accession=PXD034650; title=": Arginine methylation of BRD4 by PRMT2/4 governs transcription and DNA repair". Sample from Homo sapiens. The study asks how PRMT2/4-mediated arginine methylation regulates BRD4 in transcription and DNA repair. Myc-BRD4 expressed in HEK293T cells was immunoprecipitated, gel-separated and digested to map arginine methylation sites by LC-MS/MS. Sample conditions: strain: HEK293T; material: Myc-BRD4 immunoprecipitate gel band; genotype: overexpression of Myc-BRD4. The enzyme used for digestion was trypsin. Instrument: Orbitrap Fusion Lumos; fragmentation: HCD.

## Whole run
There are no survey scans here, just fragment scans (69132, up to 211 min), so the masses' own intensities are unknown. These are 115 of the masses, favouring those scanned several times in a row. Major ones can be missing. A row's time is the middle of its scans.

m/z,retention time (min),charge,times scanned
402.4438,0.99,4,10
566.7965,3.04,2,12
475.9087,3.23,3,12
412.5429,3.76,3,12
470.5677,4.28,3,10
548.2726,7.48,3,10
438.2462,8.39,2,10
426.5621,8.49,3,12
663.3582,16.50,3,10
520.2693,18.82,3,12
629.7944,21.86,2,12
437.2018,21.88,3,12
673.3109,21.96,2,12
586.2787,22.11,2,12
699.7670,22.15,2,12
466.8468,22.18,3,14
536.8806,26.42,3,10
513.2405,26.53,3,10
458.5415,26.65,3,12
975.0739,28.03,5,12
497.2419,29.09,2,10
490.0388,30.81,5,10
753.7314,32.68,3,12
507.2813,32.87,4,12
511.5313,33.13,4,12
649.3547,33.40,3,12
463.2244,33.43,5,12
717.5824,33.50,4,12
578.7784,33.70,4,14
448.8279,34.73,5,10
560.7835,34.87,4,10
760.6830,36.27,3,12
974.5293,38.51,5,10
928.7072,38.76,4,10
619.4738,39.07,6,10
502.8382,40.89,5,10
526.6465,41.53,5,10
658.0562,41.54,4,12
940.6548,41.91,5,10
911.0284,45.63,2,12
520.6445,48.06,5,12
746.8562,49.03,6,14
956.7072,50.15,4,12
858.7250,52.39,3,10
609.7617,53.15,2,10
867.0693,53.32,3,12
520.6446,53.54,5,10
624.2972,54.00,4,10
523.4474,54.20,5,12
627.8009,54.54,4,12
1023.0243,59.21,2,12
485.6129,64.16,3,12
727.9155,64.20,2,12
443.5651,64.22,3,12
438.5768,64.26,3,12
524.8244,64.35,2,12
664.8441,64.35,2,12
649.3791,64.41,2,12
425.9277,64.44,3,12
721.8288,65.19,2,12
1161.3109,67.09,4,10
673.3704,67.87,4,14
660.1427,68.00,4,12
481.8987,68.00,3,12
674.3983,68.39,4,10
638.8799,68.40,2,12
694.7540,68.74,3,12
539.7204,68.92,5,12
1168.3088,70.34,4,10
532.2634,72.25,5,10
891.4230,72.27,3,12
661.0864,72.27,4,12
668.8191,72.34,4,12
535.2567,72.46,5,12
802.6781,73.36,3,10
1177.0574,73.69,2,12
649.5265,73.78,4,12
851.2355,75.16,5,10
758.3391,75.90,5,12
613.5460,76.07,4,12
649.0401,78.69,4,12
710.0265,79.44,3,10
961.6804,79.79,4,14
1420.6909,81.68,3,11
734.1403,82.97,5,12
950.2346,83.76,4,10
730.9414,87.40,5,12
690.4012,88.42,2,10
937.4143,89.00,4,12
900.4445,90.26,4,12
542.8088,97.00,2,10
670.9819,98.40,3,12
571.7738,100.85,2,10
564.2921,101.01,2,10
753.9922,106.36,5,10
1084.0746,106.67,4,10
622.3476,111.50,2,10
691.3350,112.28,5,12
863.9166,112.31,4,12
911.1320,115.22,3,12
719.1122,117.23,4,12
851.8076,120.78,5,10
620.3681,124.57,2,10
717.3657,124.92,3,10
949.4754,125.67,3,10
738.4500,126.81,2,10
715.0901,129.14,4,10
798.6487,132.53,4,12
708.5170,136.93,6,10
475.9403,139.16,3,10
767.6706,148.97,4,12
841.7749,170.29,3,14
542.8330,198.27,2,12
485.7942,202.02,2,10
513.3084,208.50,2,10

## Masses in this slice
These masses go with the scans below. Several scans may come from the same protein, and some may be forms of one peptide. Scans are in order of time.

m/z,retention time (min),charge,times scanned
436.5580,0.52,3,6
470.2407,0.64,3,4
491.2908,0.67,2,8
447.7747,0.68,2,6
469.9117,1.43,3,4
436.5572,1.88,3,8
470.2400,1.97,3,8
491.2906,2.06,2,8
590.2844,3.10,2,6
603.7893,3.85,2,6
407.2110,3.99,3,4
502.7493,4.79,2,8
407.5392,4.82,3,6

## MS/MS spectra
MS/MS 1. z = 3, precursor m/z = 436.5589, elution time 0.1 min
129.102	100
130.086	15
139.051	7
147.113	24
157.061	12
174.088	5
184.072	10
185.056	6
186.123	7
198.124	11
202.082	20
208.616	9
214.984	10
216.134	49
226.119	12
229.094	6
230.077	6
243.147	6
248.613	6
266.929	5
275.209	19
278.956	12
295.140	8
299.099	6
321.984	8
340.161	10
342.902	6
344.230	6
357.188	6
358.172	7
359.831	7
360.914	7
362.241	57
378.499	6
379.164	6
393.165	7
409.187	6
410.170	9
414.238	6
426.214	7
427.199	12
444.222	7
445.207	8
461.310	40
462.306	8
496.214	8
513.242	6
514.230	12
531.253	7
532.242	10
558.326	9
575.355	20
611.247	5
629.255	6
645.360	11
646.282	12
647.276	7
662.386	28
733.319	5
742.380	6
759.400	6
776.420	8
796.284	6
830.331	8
Candidate sequences:
1. KNNSSN[Deamidated]SNVSKK | 65%
2. KNN[Deamidated]SSNSNVSKK | 25%
Peak identities for the first candidate: 129.102 is y1-H2O, 362.241 is y3, 216.134 is int(SK), 461.310 is y4, 662.386 is y6, 147.113 is y1, 202.082 is int(NS), 575.355 is y5, 275.209 is y2, 130.086 is y1-NH3, 646.282 is b6, 226.119 is b2-NH3, 427.199 is b4-NH3, 514.230 is b5-NH3, 198.124 is int(SK-H2O), 645.360 is y6-NH3, 184.072 is int(NS-H2O), 340.161 is b3-NH3, 558.326 is y5-NH3, 830.331 is b8-NH3, 426.214 is b4-H2O, 531.253 is b5, 444.222 is b4, 344.230 is y3-H2O, 243.147 is b2, 357.188 is b3, 513.242 is b5-H2O, 629.255 is b6-NH3, 229.094 is int(NN), 759.400 is y7-H2O, 174.088 is int(NS-CO), 733.319 is b7

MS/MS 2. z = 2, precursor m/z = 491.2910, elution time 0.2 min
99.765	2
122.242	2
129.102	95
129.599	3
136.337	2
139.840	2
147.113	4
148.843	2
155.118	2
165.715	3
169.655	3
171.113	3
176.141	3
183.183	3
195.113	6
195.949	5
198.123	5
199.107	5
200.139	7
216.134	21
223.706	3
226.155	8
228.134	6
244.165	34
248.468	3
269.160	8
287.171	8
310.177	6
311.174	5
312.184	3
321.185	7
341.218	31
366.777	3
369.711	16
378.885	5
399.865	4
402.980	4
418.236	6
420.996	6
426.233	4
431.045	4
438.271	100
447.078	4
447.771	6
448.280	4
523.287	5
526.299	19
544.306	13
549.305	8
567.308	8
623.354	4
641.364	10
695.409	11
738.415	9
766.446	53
Candidate sequences:
1. SKAKEPPPK | 99%
Peak identities: 438.271 is y4, 129.102 is y1-H2O, 766.446 is y7, 244.165 is y2, 341.218 is y3, 216.134 is b2, 526.299 is b5-H2O, 369.711 is b7²⁺, 544.306 is b5, 695.409 is y6, 641.364 is b6, 738.415 is b7, 269.160 is b3-H2O, 226.155 is y2-H2O, 549.305 is y5-H2O, 287.171 is b3, 567.308 is y5, 200.139 is int(KA), 321.185 is b6²⁺, 418.236 is b8²⁺, 447.771 is y8²⁺, 195.113 is int(PP), 199.107 is b2-NH3, 198.123 is b2-H2O, 426.233 is int(AKEP), 147.113 is y1, 623.354 is b6-H2O

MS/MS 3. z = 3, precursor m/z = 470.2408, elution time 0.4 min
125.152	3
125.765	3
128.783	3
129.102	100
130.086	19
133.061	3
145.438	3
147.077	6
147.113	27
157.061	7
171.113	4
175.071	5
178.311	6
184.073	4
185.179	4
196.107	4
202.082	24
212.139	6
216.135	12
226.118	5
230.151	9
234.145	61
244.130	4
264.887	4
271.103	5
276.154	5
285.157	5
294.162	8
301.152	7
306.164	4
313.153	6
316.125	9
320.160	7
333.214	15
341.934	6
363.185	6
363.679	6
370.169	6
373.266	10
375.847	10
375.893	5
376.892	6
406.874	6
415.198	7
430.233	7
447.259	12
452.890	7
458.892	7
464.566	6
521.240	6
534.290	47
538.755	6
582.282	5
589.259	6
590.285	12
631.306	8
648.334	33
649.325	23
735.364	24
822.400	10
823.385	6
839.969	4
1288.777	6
Candidate sequences:
1. TKKN[Deamidated]NSSNSNVSK | 55%
2. TKKNN[Deamidated]SSNSNVSK | 40%
Peak identities for the first candidate: 129.102 is y1-H2O, 234.145 is y2, 534.290 is y5, 648.334 is y6, 147.113 is y1, 735.364 is y7, 202.082 is int(NS), 130.086 is y1-NH3, 333.214 is y3, 590.285 is y11²⁺, 447.259 is y4, 216.135 is y2-H2O, 822.400 is y8, 230.151 is b2, 316.125 is int(NSN), 294.162 is b5²⁺, 631.306 is y6-NH3, 415.198 is int(NSNV), 430.233 is y4-NH3, 301.152 is int(SNV), 157.061 is int(SS-H2O), 147.077 is int(SS-CO), 464.566 is precursor-NH3³⁺, 212.139 is b2-H2O, 538.755 is b10²⁺, 285.157 is b5-H2O²⁺, 175.071 is int(SS), 184.073 is int(NS-H2O), 244.130 is int(KN[Deamidated]), 171.113 is b3-NH3²⁺

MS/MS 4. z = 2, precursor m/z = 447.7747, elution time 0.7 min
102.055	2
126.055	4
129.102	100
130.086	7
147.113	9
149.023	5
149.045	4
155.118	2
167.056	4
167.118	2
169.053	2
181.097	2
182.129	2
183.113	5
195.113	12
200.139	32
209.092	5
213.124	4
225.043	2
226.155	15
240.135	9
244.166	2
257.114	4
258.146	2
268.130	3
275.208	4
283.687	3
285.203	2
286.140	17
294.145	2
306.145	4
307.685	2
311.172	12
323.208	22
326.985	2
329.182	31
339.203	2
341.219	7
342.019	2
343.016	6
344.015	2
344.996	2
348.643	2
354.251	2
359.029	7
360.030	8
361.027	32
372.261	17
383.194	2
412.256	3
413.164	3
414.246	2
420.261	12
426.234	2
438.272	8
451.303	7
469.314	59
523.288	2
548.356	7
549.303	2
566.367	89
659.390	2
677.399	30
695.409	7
Candidate sequences:
1. AKEPPPKK | 99%
Peak identities: 129.102 is y1-H2O, 566.367 is y5, 469.314 is y4, 200.139 is b2, 329.182 is b3, 677.399 is y6-H2O, 323.208 is int(PPK), 372.261 is y3, 226.155 is int(PK), 311.172 is b3-H2O, 195.113 is int(PP), 420.261 is int(PPPK), 240.135 is int(KE-H2O), 147.113 is y1, 130.086 is y1-NH3, 451.303 is y4-H2O, 695.409 is y6, 183.113 is b2-NH3, 275.208 is y2, 283.687 is y5²⁺, 412.256 is y7²⁺, 354.251 is y3-H2O, 339.203 is y6-H2O²⁺, 258.146 is int(KE), 523.288 is b5, 102.055 is imm(E), 167.118 is int(PP-CO), 182.129 is b2-H2O, 426.234 is b4

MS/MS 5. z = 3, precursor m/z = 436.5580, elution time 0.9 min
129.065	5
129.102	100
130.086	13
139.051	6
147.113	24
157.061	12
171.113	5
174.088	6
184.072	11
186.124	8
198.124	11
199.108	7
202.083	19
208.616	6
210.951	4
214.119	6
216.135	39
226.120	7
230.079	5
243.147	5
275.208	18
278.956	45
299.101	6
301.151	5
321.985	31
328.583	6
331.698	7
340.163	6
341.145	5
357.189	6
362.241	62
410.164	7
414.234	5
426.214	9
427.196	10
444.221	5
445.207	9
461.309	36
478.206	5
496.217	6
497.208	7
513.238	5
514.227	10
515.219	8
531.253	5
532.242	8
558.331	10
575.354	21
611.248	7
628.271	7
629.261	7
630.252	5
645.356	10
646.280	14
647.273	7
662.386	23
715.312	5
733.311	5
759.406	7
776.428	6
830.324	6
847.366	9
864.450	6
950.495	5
Candidate sequences:
1. KNNSSN[Deamidated]SNVSKK | 45%
2. KNN[Deamidated]SSNSNVSKK | 35%
Peak identities for the first candidate: 129.102 is y1-H2O, 362.241 is y3, 216.135 is int(SK), 461.309 is y4, 147.113 is y1, 662.386 is y6, 575.354 is y5, 202.083 is int(NS), 275.208 is y2, 646.280 is b6, 130.086 is y1-NH3, 184.072 is int(NS-H2O), 198.124 is int(SK-H2O), 645.356 is y6-NH3, 558.331 is y5-NH3, 427.196 is b4-NH3, 514.227 is b5-NH3, 426.214 is b4-H2O, 186.124 is int(NV-CO), 226.120 is b2-NH3, 759.406 is y7-H2O, 628.271 is b6-H2O, 629.261 is b6-NH3, 331.698 is y6²⁺, 340.163 is b3-NH3, 174.088 is int(NS-CO), 214.119 is int(NV), 864.450 is y8, 830.324 is b8-NH3, 357.189 is b3, 444.221 is b4, 243.147 is b2, 531.253 is b5, 301.151 is int(SNV), 513.238 is b5-H2O, 733.311 is b7

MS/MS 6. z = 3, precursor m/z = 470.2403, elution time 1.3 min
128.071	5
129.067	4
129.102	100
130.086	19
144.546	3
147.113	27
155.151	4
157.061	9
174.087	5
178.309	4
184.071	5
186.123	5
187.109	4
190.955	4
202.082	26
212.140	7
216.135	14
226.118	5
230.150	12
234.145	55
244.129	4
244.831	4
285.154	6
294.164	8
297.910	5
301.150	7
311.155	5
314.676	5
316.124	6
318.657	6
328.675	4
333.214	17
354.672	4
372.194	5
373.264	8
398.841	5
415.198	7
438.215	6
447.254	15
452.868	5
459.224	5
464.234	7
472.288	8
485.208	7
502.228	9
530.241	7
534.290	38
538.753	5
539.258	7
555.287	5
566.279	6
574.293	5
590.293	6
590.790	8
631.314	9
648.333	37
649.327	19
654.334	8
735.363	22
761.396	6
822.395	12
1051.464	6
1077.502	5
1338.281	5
Candidate sequences:
1. TKKNN[Deamidated]SSNSNVSK | 85%
2. TKKN[Deamidated]NSSNSNVSK | 10%
Peak identities for the first candidate: 129.102 is y1-H2O, 234.145 is y2, 534.290 is y5, 648.333 is y6, 147.113 is y1, 202.082 is int(SN), 735.363 is y7, 130.086 is y1-NH3, 333.214 is y3, 447.254 is y4, 216.135 is y2-H2O, 822.395 is y8, 230.150 is b2, 654.334 is y12²⁺, 472.288 is b4, 294.164 is b5²⁺, 301.150 is int(SNV), 464.234 is precursor-H2O³⁺, 530.241 is b10-NH3²⁺, 212.140 is b2-H2O, 1051.464 is y10, 316.124 is int(NSN), 438.215 is b8²⁺, 285.154 is b5-H2O²⁺, 538.753 is b10²⁺, 174.087 is int(SN-CO), 184.071 is int(SN-H2O), 187.109 is int(VS), 328.675 is b6-H2O²⁺

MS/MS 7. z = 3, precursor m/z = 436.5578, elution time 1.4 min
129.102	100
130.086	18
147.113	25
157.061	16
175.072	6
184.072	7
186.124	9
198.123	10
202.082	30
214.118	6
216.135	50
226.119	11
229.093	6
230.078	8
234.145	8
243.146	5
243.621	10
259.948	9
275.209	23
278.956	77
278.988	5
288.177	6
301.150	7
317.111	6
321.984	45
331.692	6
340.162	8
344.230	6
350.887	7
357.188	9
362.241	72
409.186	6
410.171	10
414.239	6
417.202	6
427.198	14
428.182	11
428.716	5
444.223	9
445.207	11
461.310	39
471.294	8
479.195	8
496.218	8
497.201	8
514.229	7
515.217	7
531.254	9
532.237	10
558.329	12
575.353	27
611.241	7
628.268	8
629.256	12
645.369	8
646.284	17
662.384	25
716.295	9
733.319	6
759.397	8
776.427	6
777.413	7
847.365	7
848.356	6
Candidate sequences:
1. KNNSSN[Deamidated]SNVSKK | 50%
2. KNN[Deamidated]SSNSNVSKK | 25%
Peak identities for the first candidate: 129.102 is y1-H2O, 362.241 is y3, 216.135 is int(SK), 461.310 is y4, 202.082 is int(NS), 575.353 is y5, 147.113 is y1, 662.384 is y6, 275.209 is y2, 130.086 is y1-NH3, 646.284 is b6, 157.061 is int(SS-H2O), 427.198 is b4-NH3, 629.256 is b6-NH3, 558.329 is y5-NH3, 226.119 is b2-NH3, 198.123 is int(SK-H2O), 186.124 is int(NV-CO), 716.295 is b7-NH3, 357.188 is b3, 444.223 is b4, 531.254 is b5, 759.397 is y7-H2O, 340.162 is b3-NH3, 628.268 is b6-H2O, 514.229 is b5-NH3, 184.072 is int(NS-H2O), 301.150 is int(SNV), 777.413 is y7, 847.365 is b8, 331.692 is y6²⁺, 733.319 is b7, 317.111 is int(N[Deamidated]SN), 175.072 is int(SS), 288.177 is y5²⁺, 214.118 is int(NV), 229.093 is int(NN), 344.230 is y3-H2O, 243.146 is b2

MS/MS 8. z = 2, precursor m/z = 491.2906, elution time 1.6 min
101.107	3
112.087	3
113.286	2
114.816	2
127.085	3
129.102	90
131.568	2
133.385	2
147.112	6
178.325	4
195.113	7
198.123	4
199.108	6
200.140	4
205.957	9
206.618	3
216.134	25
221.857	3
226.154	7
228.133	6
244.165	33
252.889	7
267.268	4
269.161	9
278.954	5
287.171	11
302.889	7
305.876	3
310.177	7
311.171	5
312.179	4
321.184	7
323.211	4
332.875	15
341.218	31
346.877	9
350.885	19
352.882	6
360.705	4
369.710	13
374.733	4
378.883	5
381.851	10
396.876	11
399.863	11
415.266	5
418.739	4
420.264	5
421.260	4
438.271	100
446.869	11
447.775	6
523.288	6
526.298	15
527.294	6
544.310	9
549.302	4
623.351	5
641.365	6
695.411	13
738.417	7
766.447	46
The same precursor as scan 2. Shared peaks include scan 2's b7²⁺, y1, y2, y3, y4, y6, y7 and y8²⁺.
Candidate sequences:
1. SKAKEPPPK | 99%
Peak identities: 438.271 is y4, 129.102 is y1-H2O, 766.447 is y7, 244.165 is y2, 341.218 is y3, 216.134 is b2, 526.298 is b5-H2O, 369.710 is b7²⁺, 695.411 is y6, 287.171 is b3, 544.310 is b5, 269.161 is b3-H2O, 226.154 is y2-H2O, 321.184 is b6²⁺, 195.113 is int(PP), 738.417 is b7, 447.775 is y8²⁺, 199.108 is b2-NH3, 147.112 is y1, 641.365 is b6, 415.266 is b4, 623.351 is b6-H2O, 420.264 is y4-H2O, 198.123 is b2-H2O, 549.302 is y5-H2O, 200.140 is int(KA), 312.179 is b6-H2O²⁺, 360.705 is b7-H2O²⁺, 101.107 is imm(K)

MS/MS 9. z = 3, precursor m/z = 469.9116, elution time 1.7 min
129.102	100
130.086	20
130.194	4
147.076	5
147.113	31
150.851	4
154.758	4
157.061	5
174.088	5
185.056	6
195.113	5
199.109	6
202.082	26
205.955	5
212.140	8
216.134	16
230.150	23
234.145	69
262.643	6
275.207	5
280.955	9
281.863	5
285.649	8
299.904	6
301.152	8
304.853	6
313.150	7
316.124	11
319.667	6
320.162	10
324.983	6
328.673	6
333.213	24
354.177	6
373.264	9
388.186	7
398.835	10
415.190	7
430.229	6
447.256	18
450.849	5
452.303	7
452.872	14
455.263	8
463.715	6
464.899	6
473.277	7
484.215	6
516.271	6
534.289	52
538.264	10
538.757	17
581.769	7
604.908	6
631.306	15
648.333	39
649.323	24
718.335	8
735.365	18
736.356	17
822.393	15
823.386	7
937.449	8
Compared with scan 6, this peptide measures about 0.99 Da lighter. Recurring here: scan 6's y1, y2, y3, y4, y5, y6, y7 and y8. Moved by the same mass, divided by the ion's charge: that scan's b10²⁺ to 538.264.
Candidate sequences:
1. TKKNNSSNSNVSK | 99%
Peak identities: 129.102 is y1-H2O, 234.145 is y2, 534.289 is y5, 648.333 is y6, 147.113 is y1, 202.082 is int(NS), 333.213 is y3, 230.150 is b2, 130.086 is y1-NH3, 735.365 is y7, 447.256 is y4, 216.134 is y2-H2O, 822.393 is y8, 631.306 is b12²⁺, 316.124 is int(NNS), 538.264 is b10²⁺, 212.140 is b2-H2O, 455.263 is b4-NH3, 301.152 is int(SNV), 718.335 is y7-NH3, 415.190 is int(NSNV), 516.271 is y5-H2O, 430.229 is y4-NH3, 328.673 is b6-NH3²⁺, 174.088 is int(NS-CO)

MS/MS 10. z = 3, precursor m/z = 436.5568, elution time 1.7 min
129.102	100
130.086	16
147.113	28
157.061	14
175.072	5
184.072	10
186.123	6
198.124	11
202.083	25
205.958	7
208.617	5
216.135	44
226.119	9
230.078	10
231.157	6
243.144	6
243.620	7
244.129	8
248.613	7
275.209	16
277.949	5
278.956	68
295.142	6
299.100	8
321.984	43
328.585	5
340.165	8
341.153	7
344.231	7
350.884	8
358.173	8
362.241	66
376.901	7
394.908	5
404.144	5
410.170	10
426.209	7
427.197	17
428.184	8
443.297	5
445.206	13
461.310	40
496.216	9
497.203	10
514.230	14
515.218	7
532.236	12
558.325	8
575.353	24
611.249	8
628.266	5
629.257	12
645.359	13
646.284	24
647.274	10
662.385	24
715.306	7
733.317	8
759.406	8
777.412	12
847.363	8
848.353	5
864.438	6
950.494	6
Candidate sequences:
1. KN[Deamidated]NSSNSNVSKK | 60%
2. KNN[Deamidated]SSNSNVSKK | 40%
Peak identities for the first candidate: 129.102 is y1-H2O, 362.241 is y3, 216.135 is a2, 461.310 is y4, 147.113 is y1, 202.083 is int(NS), 575.353 is y5, 662.385 is y6, 646.284 is b6, 427.197 is b4-H2O, 130.086 is y1-NH3, 275.209 is y2, 157.061 is int(SS-H2O), 514.230 is b5-H2O, 645.359 is y6-NH3, 445.206 is b4, 629.257 is b6-NH3, 532.236 is b5, 184.072 is int(NS-H2O), 230.078 is int(N[Deamidated]N), 226.119 is b2-H2O, 733.317 is b7, 340.165 is b3-H2O, 358.173 is b3, 847.363 is b8, 428.184 is b4-NH3, 558.325 is y5-NH3, 759.406 is y7-NH3, 244.129 is b2, 344.231 is y3-H2O, 715.306 is b7-H2O, 231.157 is y4²⁺, 950.494 is y9, 628.266 is b6-H2O, 404.144 is int(N[Deamidated]NSS), 443.297 is y4-H2O, 175.072 is int(SS)

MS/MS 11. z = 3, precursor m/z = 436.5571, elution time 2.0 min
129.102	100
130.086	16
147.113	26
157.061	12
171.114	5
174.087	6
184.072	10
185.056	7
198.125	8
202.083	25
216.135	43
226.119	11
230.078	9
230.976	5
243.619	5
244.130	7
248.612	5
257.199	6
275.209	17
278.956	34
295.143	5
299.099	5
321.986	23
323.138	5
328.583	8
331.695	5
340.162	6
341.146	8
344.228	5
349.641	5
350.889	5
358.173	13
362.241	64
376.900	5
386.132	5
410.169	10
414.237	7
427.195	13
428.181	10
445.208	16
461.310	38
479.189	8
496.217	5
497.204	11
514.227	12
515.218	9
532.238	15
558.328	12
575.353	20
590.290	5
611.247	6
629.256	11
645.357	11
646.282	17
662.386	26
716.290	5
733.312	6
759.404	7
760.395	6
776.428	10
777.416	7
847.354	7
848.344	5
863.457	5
Candidate sequences:
1. KN[Deamidated]NSSNSNVSKK | 85%
2. KNN[Deamidated]SSNSNVSKK | 15%
Peak identities for the first candidate: 129.102 is y1-H2O, 362.241 is y3, 216.135 is a2, 461.310 is y4, 662.386 is y6, 147.113 is y1, 202.083 is int(NS), 575.353 is y5, 275.209 is y2, 646.282 is b6, 130.086 is y1-NH3, 445.208 is b4, 532.238 is b5, 427.195 is b4-H2O, 358.173 is b3, 514.227 is b5-H2O, 558.328 is y5-NH3, 645.357 is y6-NH3, 629.256 is b6-NH3, 226.119 is b2-H2O, 428.181 is b4-NH3, 776.428 is y7, 184.072 is int(NS-H2O), 230.078 is int(N[Deamidated]N), 341.146 is b3-NH3, 759.404 is y7-NH3, 244.130 is b2, 847.354 is b8, 174.087 is int(NS-CO), 733.312 is b7, 340.162 is b3-H2O, 257.199 is y2-H2O, 331.695 is y6²⁺, 344.228 is y3-H2O, 863.457 is y8, 716.290 is b7-NH3, 590.290 is y11²⁺

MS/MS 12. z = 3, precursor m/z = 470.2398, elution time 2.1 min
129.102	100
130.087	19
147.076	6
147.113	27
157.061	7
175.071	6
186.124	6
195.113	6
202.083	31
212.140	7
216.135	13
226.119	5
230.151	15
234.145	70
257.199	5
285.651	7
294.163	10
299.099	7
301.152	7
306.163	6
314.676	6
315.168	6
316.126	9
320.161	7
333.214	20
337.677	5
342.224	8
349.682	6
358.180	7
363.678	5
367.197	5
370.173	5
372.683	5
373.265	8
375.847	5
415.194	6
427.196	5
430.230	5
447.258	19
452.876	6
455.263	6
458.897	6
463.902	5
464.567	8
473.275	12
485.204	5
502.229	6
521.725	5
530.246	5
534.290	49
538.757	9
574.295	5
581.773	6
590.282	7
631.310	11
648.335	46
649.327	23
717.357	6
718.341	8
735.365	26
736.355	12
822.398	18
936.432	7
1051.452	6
Same precursor as scan 6. A modification may sit on another residue here, which would move the fragments between the two sites. The peaks in common include scan 6's y1, y2, y3, y4, y5, y6, y7 and y8.
Candidate sequences:
1. TKKN[Deamidated]NSSNSNVSK | 90%
Peak identities: 129.102 is y1-H2O, 234.145 is y2, 534.290 is y5, 648.335 is y6, 202.083 is int(NS), 147.113 is y1, 735.365 is y7, 333.214 is y3, 130.087 is y1-NH3, 447.258 is y4, 822.398 is y8, 230.151 is b2, 216.135 is y2-H2O, 473.275 is b4, 631.310 is y6-NH3, 294.163 is b5²⁺, 316.126 is int(NSN), 538.757 is b10²⁺, 718.341 is y7-NH3, 464.567 is precursor-NH3³⁺, 936.432 is y9, 157.061 is int(SS-H2O), 301.152 is int(SNV), 590.282 is y11²⁺, 285.651 is b5-NH3²⁺, 212.140 is b2-H2O, 415.194 is int(NSNV), 455.263 is b4-H2O, 717.357 is y7-H2O, 147.076 is int(SS-CO), 175.071 is int(SS), 581.773 is y11-NH3²⁺, 530.246 is b10-NH3²⁺, 430.230 is y4-NH3, 337.677 is b6²⁺, 372.683 is b7-NH3²⁺, 257.199 is int(KK)

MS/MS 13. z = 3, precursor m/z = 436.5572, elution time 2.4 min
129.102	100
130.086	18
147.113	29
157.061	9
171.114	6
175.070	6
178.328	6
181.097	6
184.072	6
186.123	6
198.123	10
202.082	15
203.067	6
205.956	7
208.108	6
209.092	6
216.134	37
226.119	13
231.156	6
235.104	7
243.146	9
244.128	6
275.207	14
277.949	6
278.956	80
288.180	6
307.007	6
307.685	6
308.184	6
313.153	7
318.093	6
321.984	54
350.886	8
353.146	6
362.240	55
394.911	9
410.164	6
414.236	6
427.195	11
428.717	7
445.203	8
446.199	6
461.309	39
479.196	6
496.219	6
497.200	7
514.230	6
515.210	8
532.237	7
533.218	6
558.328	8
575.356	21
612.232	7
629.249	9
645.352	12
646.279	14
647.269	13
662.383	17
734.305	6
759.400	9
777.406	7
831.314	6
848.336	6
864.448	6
Same precursor as scan 11 and at about the same time. A modification may sit on another residue here, which would move the fragments between the two sites. Shared peaks include that scan's b5, b6, y1, y2, y3, y4, y5 and y6.
Candidate sequences:
1. KNN[Deamidated]SSNSNVSKK | 75%
2. KN[Deamidated]NSSNSNVSKK | 20%
Peak identities for the first candidate: 129.102 is y1-H2O, 362.240 is y3, 461.309 is y4, 147.113 is y1, 575.356 is y5, 130.086 is y1-NH3, 662.383 is y6, 275.207 is y2, 646.279 is b6, 226.119 is b2-NH3, 645.352 is y6-NH3, 427.195 is b4-H2O, 629.249 is b6-NH3, 759.400 is y7-NH3, 243.146 is b2, 515.210 is b5-NH3, 445.203 is b4, 558.328 is y5-NH3, 532.237 is b5, 514.230 is b5-H2O, 288.180 is y5²⁺, 231.156 is y4²⁺

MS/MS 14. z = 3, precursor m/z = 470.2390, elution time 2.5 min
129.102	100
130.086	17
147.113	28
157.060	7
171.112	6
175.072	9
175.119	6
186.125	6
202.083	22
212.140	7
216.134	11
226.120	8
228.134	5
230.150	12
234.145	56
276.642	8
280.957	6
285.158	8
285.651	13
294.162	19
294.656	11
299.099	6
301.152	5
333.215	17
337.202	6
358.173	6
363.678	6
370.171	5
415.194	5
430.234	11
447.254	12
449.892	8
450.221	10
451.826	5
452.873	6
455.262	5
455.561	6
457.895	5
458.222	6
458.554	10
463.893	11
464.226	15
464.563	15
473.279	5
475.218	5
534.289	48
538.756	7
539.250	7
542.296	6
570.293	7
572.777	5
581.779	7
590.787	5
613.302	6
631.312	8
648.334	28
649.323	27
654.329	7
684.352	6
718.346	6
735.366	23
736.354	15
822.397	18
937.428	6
Same precursor as scan 12 and at about the same time. A modification may sit on another residue here, which would move the fragments between the two sites. Shared peaks include scan 12's y1, y2, y3, y4, y5, y6, y7 and y8.
Candidate sequences:
1. TKKNN[Deamidated]SSNSNVSK | 55%
2. TKKN[Deamidated]NSSNSNVSK | 40%
Peak identities for the first candidate: 129.102 is y1-H2O, 234.145 is y2, 534.289 is y5, 648.334 is y6, 147.113 is y1, 735.366 is y7, 202.083 is int(SN), 294.162 is b5²⁺, 822.397 is y8, 333.215 is y3, 130.086 is y1-NH3, 464.563 is precursor-NH3³⁺, 285.651 is b5-NH3²⁺, 447.254 is y4, 230.150 is b2, 216.134 is y2-H2O, 430.234 is y4-NH3, 175.072 is int(SS), 285.158 is b5-H2O²⁺, 631.312 is y6-NH3, 538.756 is b10²⁺, 570.293 is b5-NH3, 157.060 is int(SS-H2O), 654.329 is y12²⁺, 212.140 is b2-H2O, 937.428 is y9, 171.112 is b3-NH3²⁺, 358.173 is int(KNN[Deamidated]), 455.262 is b4-NH3, 301.152 is int(SNV), 228.134 is b4-NH3²⁺, 415.194 is int(NSNV)

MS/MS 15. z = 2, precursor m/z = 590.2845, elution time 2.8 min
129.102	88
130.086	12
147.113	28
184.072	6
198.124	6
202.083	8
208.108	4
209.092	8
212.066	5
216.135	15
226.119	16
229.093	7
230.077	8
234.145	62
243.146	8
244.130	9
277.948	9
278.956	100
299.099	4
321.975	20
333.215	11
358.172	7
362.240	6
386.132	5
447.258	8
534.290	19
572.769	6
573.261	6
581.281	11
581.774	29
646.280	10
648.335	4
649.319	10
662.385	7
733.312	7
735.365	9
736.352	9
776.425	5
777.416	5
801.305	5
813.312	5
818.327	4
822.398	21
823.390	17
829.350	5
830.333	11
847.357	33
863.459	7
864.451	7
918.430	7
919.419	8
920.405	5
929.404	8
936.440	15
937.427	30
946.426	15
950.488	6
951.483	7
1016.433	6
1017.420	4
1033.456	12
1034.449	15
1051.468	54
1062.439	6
Compared with scan 11, the neutral mass is about 128.10 Da lighter. Shared peaks include that scan's b3, b6, b7, b8 and y1. Moved by the same mass: scan 11's y3 to 234.145 (y2 here), y4 to 333.215 (y3 here), y5 to 447.258 (y4 here), y6 to 534.290 (y5 here), y7 to 648.335 (y6 here).
Candidate sequences:
1. KNN[Deamidated]SSNSNVSK | 65%
2. KN[Deamidated]NSSNSNVSK | 25%
Peak identities for the first candidate: 129.102 is y1-H2O, 234.145 is y2, 1051.468 is y10, 847.357 is b8, 937.427 is y9, 581.774 is precursor-NH3²⁺, 147.113 is y1, 822.398 is y8, 534.290 is y5, 226.119 is b2-NH3, 216.135 is y2-H2O, 946.426 is b9, 1034.449 is y10-NH3, 130.086 is y1-NH3, 1033.456 is b10, 830.333 is b8-NH3, 333.215 is y3, 581.281 is precursor-H2O²⁺, 646.280 is b6, 735.365 is y7, 202.083 is int(SN), 447.258 is y4, 919.419 is y9-H2O, 929.404 is b9-NH3, 230.077 is int(NN[Deamidated]), 243.146 is b2, 918.430 is a9, 733.312 is b7, 358.172 is b3, 1016.433 is b10-NH3, 184.072 is int(SN-H2O), 920.405 is y9-NH3, 829.350 is b8-H2O, 648.335 is y6

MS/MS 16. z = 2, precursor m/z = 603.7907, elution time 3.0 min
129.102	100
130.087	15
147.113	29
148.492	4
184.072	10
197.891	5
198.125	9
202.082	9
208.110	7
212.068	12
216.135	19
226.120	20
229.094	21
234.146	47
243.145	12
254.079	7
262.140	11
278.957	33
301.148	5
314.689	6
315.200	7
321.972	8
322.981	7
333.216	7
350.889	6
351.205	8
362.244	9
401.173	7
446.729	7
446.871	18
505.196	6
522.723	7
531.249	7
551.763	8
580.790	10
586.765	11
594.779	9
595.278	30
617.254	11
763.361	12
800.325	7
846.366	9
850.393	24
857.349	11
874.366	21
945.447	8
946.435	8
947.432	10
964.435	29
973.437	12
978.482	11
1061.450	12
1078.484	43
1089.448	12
Against scan 9, the neutral mass is about 201.15 Da lighter. Recurring here: scan 9's y1, y2 and y3.
Candidate sequences:
1. KNNSSNS[Formyl]NVSK | 55%
2. KNNSS[Formyl]NSNVSK | 30%
Peak identities for the first candidate: 129.102 is y1-H2O, 234.146 is y2, 1078.484 is y10, 595.278 is precursor-NH3²⁺, 964.435 is y9, 147.113 is y1, 850.393 is y8, 229.094 is int(NN), 874.366 is b8, 226.120 is b2-NH3, 216.135 is y2-H2O, 130.087 is y1-NH3, 973.437 is b9, 763.361 is y7, 243.145 is b2, 1061.450 is y10-NH3, 857.349 is b8-NH3, 184.072 is int(NS-H2O), 202.082 is int(NS), 945.447 is a9, 333.216 is y3, 315.200 is y3-H2O, 531.249 is b5

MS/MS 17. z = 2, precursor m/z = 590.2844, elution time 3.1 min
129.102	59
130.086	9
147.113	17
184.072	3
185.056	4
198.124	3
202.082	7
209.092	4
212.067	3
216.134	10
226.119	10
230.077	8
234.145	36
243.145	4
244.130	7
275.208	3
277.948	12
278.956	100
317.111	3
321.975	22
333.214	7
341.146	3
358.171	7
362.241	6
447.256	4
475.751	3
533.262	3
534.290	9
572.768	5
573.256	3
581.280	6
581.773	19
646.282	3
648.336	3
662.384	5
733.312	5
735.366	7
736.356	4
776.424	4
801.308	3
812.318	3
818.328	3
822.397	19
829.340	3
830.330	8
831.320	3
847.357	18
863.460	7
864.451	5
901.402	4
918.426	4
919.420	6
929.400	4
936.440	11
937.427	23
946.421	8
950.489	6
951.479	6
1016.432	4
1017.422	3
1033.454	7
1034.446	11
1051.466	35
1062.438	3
Relative to scan 11, this peptide measures about 128.10 Da lighter. The peaks in common include scan 11's b3, b6, b7, b8 and y1. Shifted by that mass: scan 11's y3 to 234.145 (y2 here), y4 to 333.214 (y3 here), y5 to 447.256 (y4 here), y6 to 534.290 (y5 here), y7 to 648.336 (y6 here).
Candidate sequences:
1. KNN[Deamidated]SSNSNVSK | 75%
2. KN[Deamidated]NSSNSNVSK | 25%
Peak identities for the first candidate: 129.102 is y1-H2O, 234.145 is y2, 1051.466 is y10, 937.427 is y9, 822.397 is y8, 581.773 is precursor-NH3²⁺, 847.357 is b8, 147.113 is y1, 1034.446 is y10-NH3, 216.134 is y2-H2O, 226.119 is b2-NH3, 130.086 is y1-NH3, 534.290 is y5, 946.421 is b9, 830.330 is b8-NH3, 230.077 is int(NN[Deamidated]), 1033.454 is b10, 358.171 is b3, 735.366 is y7, 333.214 is y3, 202.082 is int(SN), 919.420 is y9-H2O, 581.280 is precursor-H2O²⁺, 733.312 is b7, 243.145 is b2, 447.256 is y4, 1016.432 is b10-NH3, 918.426 is a9, 929.400 is b9-NH3, 184.072 is int(SN-H2O), 341.146 is b3-NH3, 648.336 is y6, 317.111 is int(NN[Deamidated]S), 646.282 is b6, 829.340 is b8-H2O

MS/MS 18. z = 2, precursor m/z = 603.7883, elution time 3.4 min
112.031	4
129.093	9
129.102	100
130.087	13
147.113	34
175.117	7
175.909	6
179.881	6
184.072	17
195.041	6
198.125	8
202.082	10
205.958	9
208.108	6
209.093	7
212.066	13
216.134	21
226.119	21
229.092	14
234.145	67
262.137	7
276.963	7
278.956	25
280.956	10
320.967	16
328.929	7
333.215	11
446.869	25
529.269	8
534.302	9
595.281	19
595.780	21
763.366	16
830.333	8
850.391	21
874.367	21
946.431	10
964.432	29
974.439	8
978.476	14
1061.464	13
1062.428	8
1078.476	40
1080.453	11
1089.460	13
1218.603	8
Candidate sequences:
1. KNNSS[Formyl]NSNVSK | 40%
2. KNNSSNS[Formyl]NVSK | 40%
3. KNNS[Formyl]SNSNVSK | 5%
Peak identities for the first candidate: 129.102 is y1-H2O, 234.145 is y2, 1078.476 is y10, 147.113 is y1, 964.432 is y9, 216.134 is y2-H2O, 850.391 is y8, 226.119 is b2-NH3, 595.780 is precursor-NH3²⁺+i, 874.367 is b8, 595.281 is precursor-NH3²⁺, 184.072 is int(NS-H2O), 763.366 is y7, 229.092 is int(NN), 130.087 is y1-NH3, 333.215 is y3, 946.431 is y9-H2O, 202.082 is int(NS)

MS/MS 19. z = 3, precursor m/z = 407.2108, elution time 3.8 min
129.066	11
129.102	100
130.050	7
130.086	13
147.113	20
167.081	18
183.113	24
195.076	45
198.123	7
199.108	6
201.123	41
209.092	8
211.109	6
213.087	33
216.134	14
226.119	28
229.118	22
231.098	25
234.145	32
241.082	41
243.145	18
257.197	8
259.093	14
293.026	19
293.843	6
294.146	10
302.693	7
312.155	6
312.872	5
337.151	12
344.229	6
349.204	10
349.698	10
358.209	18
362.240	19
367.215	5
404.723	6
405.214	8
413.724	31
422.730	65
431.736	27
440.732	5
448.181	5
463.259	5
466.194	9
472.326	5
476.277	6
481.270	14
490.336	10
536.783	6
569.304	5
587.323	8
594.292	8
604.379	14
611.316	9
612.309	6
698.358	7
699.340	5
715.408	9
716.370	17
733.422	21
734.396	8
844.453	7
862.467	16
Candidate sequences:
1. EEVEENKKSK | 99%
Peak identities: 129.102 is y1-H2O, 422.730 is y7-H2O²⁺, 241.082 is b2-H2O, 201.123 is int(EV-CO), 234.145 is y2, 431.736 is y7²⁺, 231.098 is a2, 229.118 is int(EV), 733.422 is y6, 147.113 is y1, 362.240 is y3, 243.145 is int(NK), 358.209 is y6-H2O²⁺, 862.467 is y7, 259.093 is b2, 216.134 is y2-H2O, 481.270 is y8²⁺, 604.379 is y5, 130.086 is y1-NH3, 490.336 is y4, 715.408 is y6-H2O, 257.197 is int(KK), 844.453 is y7-H2O, 302.693 is y5²⁺, 344.229 is y3-H2O, 536.783 is y9-H2O²⁺, 211.109 is int(EV-H2O), 367.215 is y6²⁺, 472.326 is y4-H2O

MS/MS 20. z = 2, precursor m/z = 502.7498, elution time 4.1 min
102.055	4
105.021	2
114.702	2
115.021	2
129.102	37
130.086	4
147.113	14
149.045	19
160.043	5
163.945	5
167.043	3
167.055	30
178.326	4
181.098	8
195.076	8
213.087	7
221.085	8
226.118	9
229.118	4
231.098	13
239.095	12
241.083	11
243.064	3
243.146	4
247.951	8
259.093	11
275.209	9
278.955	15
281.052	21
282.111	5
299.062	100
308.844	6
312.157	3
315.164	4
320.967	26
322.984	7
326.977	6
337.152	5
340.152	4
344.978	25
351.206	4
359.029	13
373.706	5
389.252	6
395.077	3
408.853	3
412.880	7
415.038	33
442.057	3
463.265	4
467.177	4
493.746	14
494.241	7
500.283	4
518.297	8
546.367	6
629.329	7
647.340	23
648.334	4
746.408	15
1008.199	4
Compared with scan 19, the neutral mass is about 215.13 Da lighter. Shared peaks include scan 19's b2 and y1. Moved by the same mass, divided by the ion's charge: that scan's y4 to 275.209 (y2 here), y5 to 389.252 (y3 here), y6 to 518.297 (y4 here), y7 to 647.340 (y5 here), y8²⁺ to 373.706 (y6²⁺ here).
Candidate sequences:
1. EEVEENKK | 99%
Peak identities: 129.102 is y1-H2O, 647.340 is y5, 746.408 is y6, 147.113 is y1, 493.746 is precursor-H2O²⁺, 231.098 is a2, 259.093 is b2, 241.083 is b2-H2O, 275.209 is y2, 518.297 is y4, 629.329 is y5-H2O, 494.241 is precursor-NH3²⁺, 389.252 is y3, 373.706 is y6²⁺, 130.086 is y1-NH3, 500.283 is y4-H2O, 315.164 is y5-H2O²⁺, 340.152 is b3-H2O, 102.055 is a1

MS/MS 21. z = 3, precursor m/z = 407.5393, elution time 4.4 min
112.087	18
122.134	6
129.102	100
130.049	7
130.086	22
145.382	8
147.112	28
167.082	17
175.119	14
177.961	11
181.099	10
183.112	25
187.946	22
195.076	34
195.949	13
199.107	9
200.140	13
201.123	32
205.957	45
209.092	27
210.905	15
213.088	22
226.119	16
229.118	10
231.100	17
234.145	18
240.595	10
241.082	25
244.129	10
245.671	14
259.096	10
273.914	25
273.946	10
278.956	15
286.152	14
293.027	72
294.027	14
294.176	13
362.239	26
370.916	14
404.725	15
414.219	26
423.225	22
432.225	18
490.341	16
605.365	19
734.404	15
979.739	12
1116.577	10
Compared with scan 19, the neutral mass is about 0.99 Da heavier. The peaks in common include that scan's b2, y1, y2, y3 and y4. Moved by the same mass, divided by the ion's charge: scan 19's y5 to 605.365, y6 to 734.404, y7²⁺ to 432.225.
Candidate sequences:
1. EEVEEN[Deamidated]KKSK | 99%
Peak identities: 129.102 is y1-H2O, 147.112 is y1, 362.239 is y3, 241.082 is b2-H2O, 130.086 is y1-NH3, 423.225 is y7-H2O²⁺, 605.365 is y5, 234.145 is y2, 432.225 is y7²⁺, 231.100 is a2, 490.341 is y4, 734.404 is y6, 245.671 is y4²⁺, 294.176 is y5-H2O²⁺, 259.096 is b2

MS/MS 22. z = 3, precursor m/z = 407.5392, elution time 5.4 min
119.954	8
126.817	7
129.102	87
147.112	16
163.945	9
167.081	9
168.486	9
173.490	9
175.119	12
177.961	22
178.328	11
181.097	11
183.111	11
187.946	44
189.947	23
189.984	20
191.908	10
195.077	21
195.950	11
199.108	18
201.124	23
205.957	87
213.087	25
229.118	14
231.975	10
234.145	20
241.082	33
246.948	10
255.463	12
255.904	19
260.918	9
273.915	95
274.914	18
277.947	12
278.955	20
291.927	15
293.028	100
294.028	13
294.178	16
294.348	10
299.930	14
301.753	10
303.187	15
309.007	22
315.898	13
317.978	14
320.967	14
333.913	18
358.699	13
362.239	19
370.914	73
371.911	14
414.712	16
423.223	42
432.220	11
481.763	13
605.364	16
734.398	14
The same precursor as scan 21. The peaks in common include that scan's y1, y2, y3, y5, y6 and y7²⁺.
Candidate sequences:
1. EEVEEN[Deamidated]KKSK | 95%
Peak identities: 129.102 is y1-H2O, 423.223 is y7-H2O²⁺, 241.082 is b2-H2O, 234.145 is y2, 362.239 is y3, 147.112 is y1, 294.178 is y5-H2O²⁺, 605.364 is y5, 303.187 is y5²⁺, 734.398 is y6, 481.763 is y8²⁺, 358.699 is y6-H2O²⁺, 432.220 is y7²⁺

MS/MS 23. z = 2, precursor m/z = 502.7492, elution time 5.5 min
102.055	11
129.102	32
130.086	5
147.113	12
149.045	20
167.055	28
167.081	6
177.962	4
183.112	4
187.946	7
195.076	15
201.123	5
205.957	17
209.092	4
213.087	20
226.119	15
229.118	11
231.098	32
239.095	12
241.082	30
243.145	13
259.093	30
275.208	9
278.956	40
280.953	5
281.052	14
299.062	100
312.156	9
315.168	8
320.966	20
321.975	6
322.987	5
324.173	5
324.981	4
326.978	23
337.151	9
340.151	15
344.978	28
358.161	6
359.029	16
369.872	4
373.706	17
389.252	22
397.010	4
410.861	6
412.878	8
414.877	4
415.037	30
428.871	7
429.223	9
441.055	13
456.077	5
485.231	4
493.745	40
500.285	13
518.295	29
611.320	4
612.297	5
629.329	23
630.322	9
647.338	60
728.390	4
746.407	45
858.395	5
The same precursor as scan 20. Shared peaks include scan 20's b2, y1, y2, y3, y4, y5, y6 and y6²⁺.
Candidate sequences:
1. EEVEENKK | 99%
Peak identities: 647.338 is y5, 746.407 is y6, 493.745 is precursor-H2O²⁺, 129.102 is y1-H2O, 231.098 is a2, 241.082 is b2-H2O, 259.093 is b2, 518.295 is y4, 629.329 is y5-H2O, 389.252 is y3, 373.706 is y6²⁺, 340.151 is b3-H2O, 243.145 is int(NK), 500.285 is y4-H2O, 147.113 is y1, 102.055 is a1, 229.118 is int(EV), 429.223 is y7-H2O²⁺, 275.208 is y2, 315.168 is y5-H2O²⁺, 358.161 is b3, 130.086 is y1-NH3, 201.123 is int(EV-CO), 858.395 is b7, 324.173 is y5²⁺, 728.390 is y6-H2O

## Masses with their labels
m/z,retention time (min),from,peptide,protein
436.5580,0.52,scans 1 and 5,KNNSSN[Deamidated]SNVSKK (site uncertain),BRD4
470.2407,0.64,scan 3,TKKN[Deamidated]NSSNSNVSK (site uncertain),BRD4
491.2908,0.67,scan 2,SKAKEPPPK,BRD4
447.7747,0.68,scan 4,AKEPPPKK,BRD4
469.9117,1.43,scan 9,TKKNNSSNSNVSK,BRD4
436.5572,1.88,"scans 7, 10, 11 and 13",KN[Deamidated]NSSNSNVSKK (site uncertain),BRD4
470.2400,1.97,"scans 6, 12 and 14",TKKN[Deamidated]NSSNSNVSK,BRD4
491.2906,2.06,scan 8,SKAKEPPPK,BRD4
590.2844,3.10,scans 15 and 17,KNN[Deamidated]SSNSNVSK (site uncertain),BRD4
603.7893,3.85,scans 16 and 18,KNNSSNS[Formyl]NVSK (site uncertain),BRD4
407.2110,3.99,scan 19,EEVEENKKSK,BRD4
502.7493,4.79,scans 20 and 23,EEVEENKK,BRD4
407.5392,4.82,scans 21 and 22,EEVEEN[Deamidated]KKSK,BRD4

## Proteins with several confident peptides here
- Scans 1, 2, 3, 4, 6, 8, 9, 10, 11, 12, 13, 14, 15, 16, 17, 18, 19, 20, 21, 22 and 23: 7 peptides of Bromodomain-containing protein 4 (BRD4, O60885). These scans cover residues 555-586 of its 1362 residues. Scans 5 and 7 may belong here too.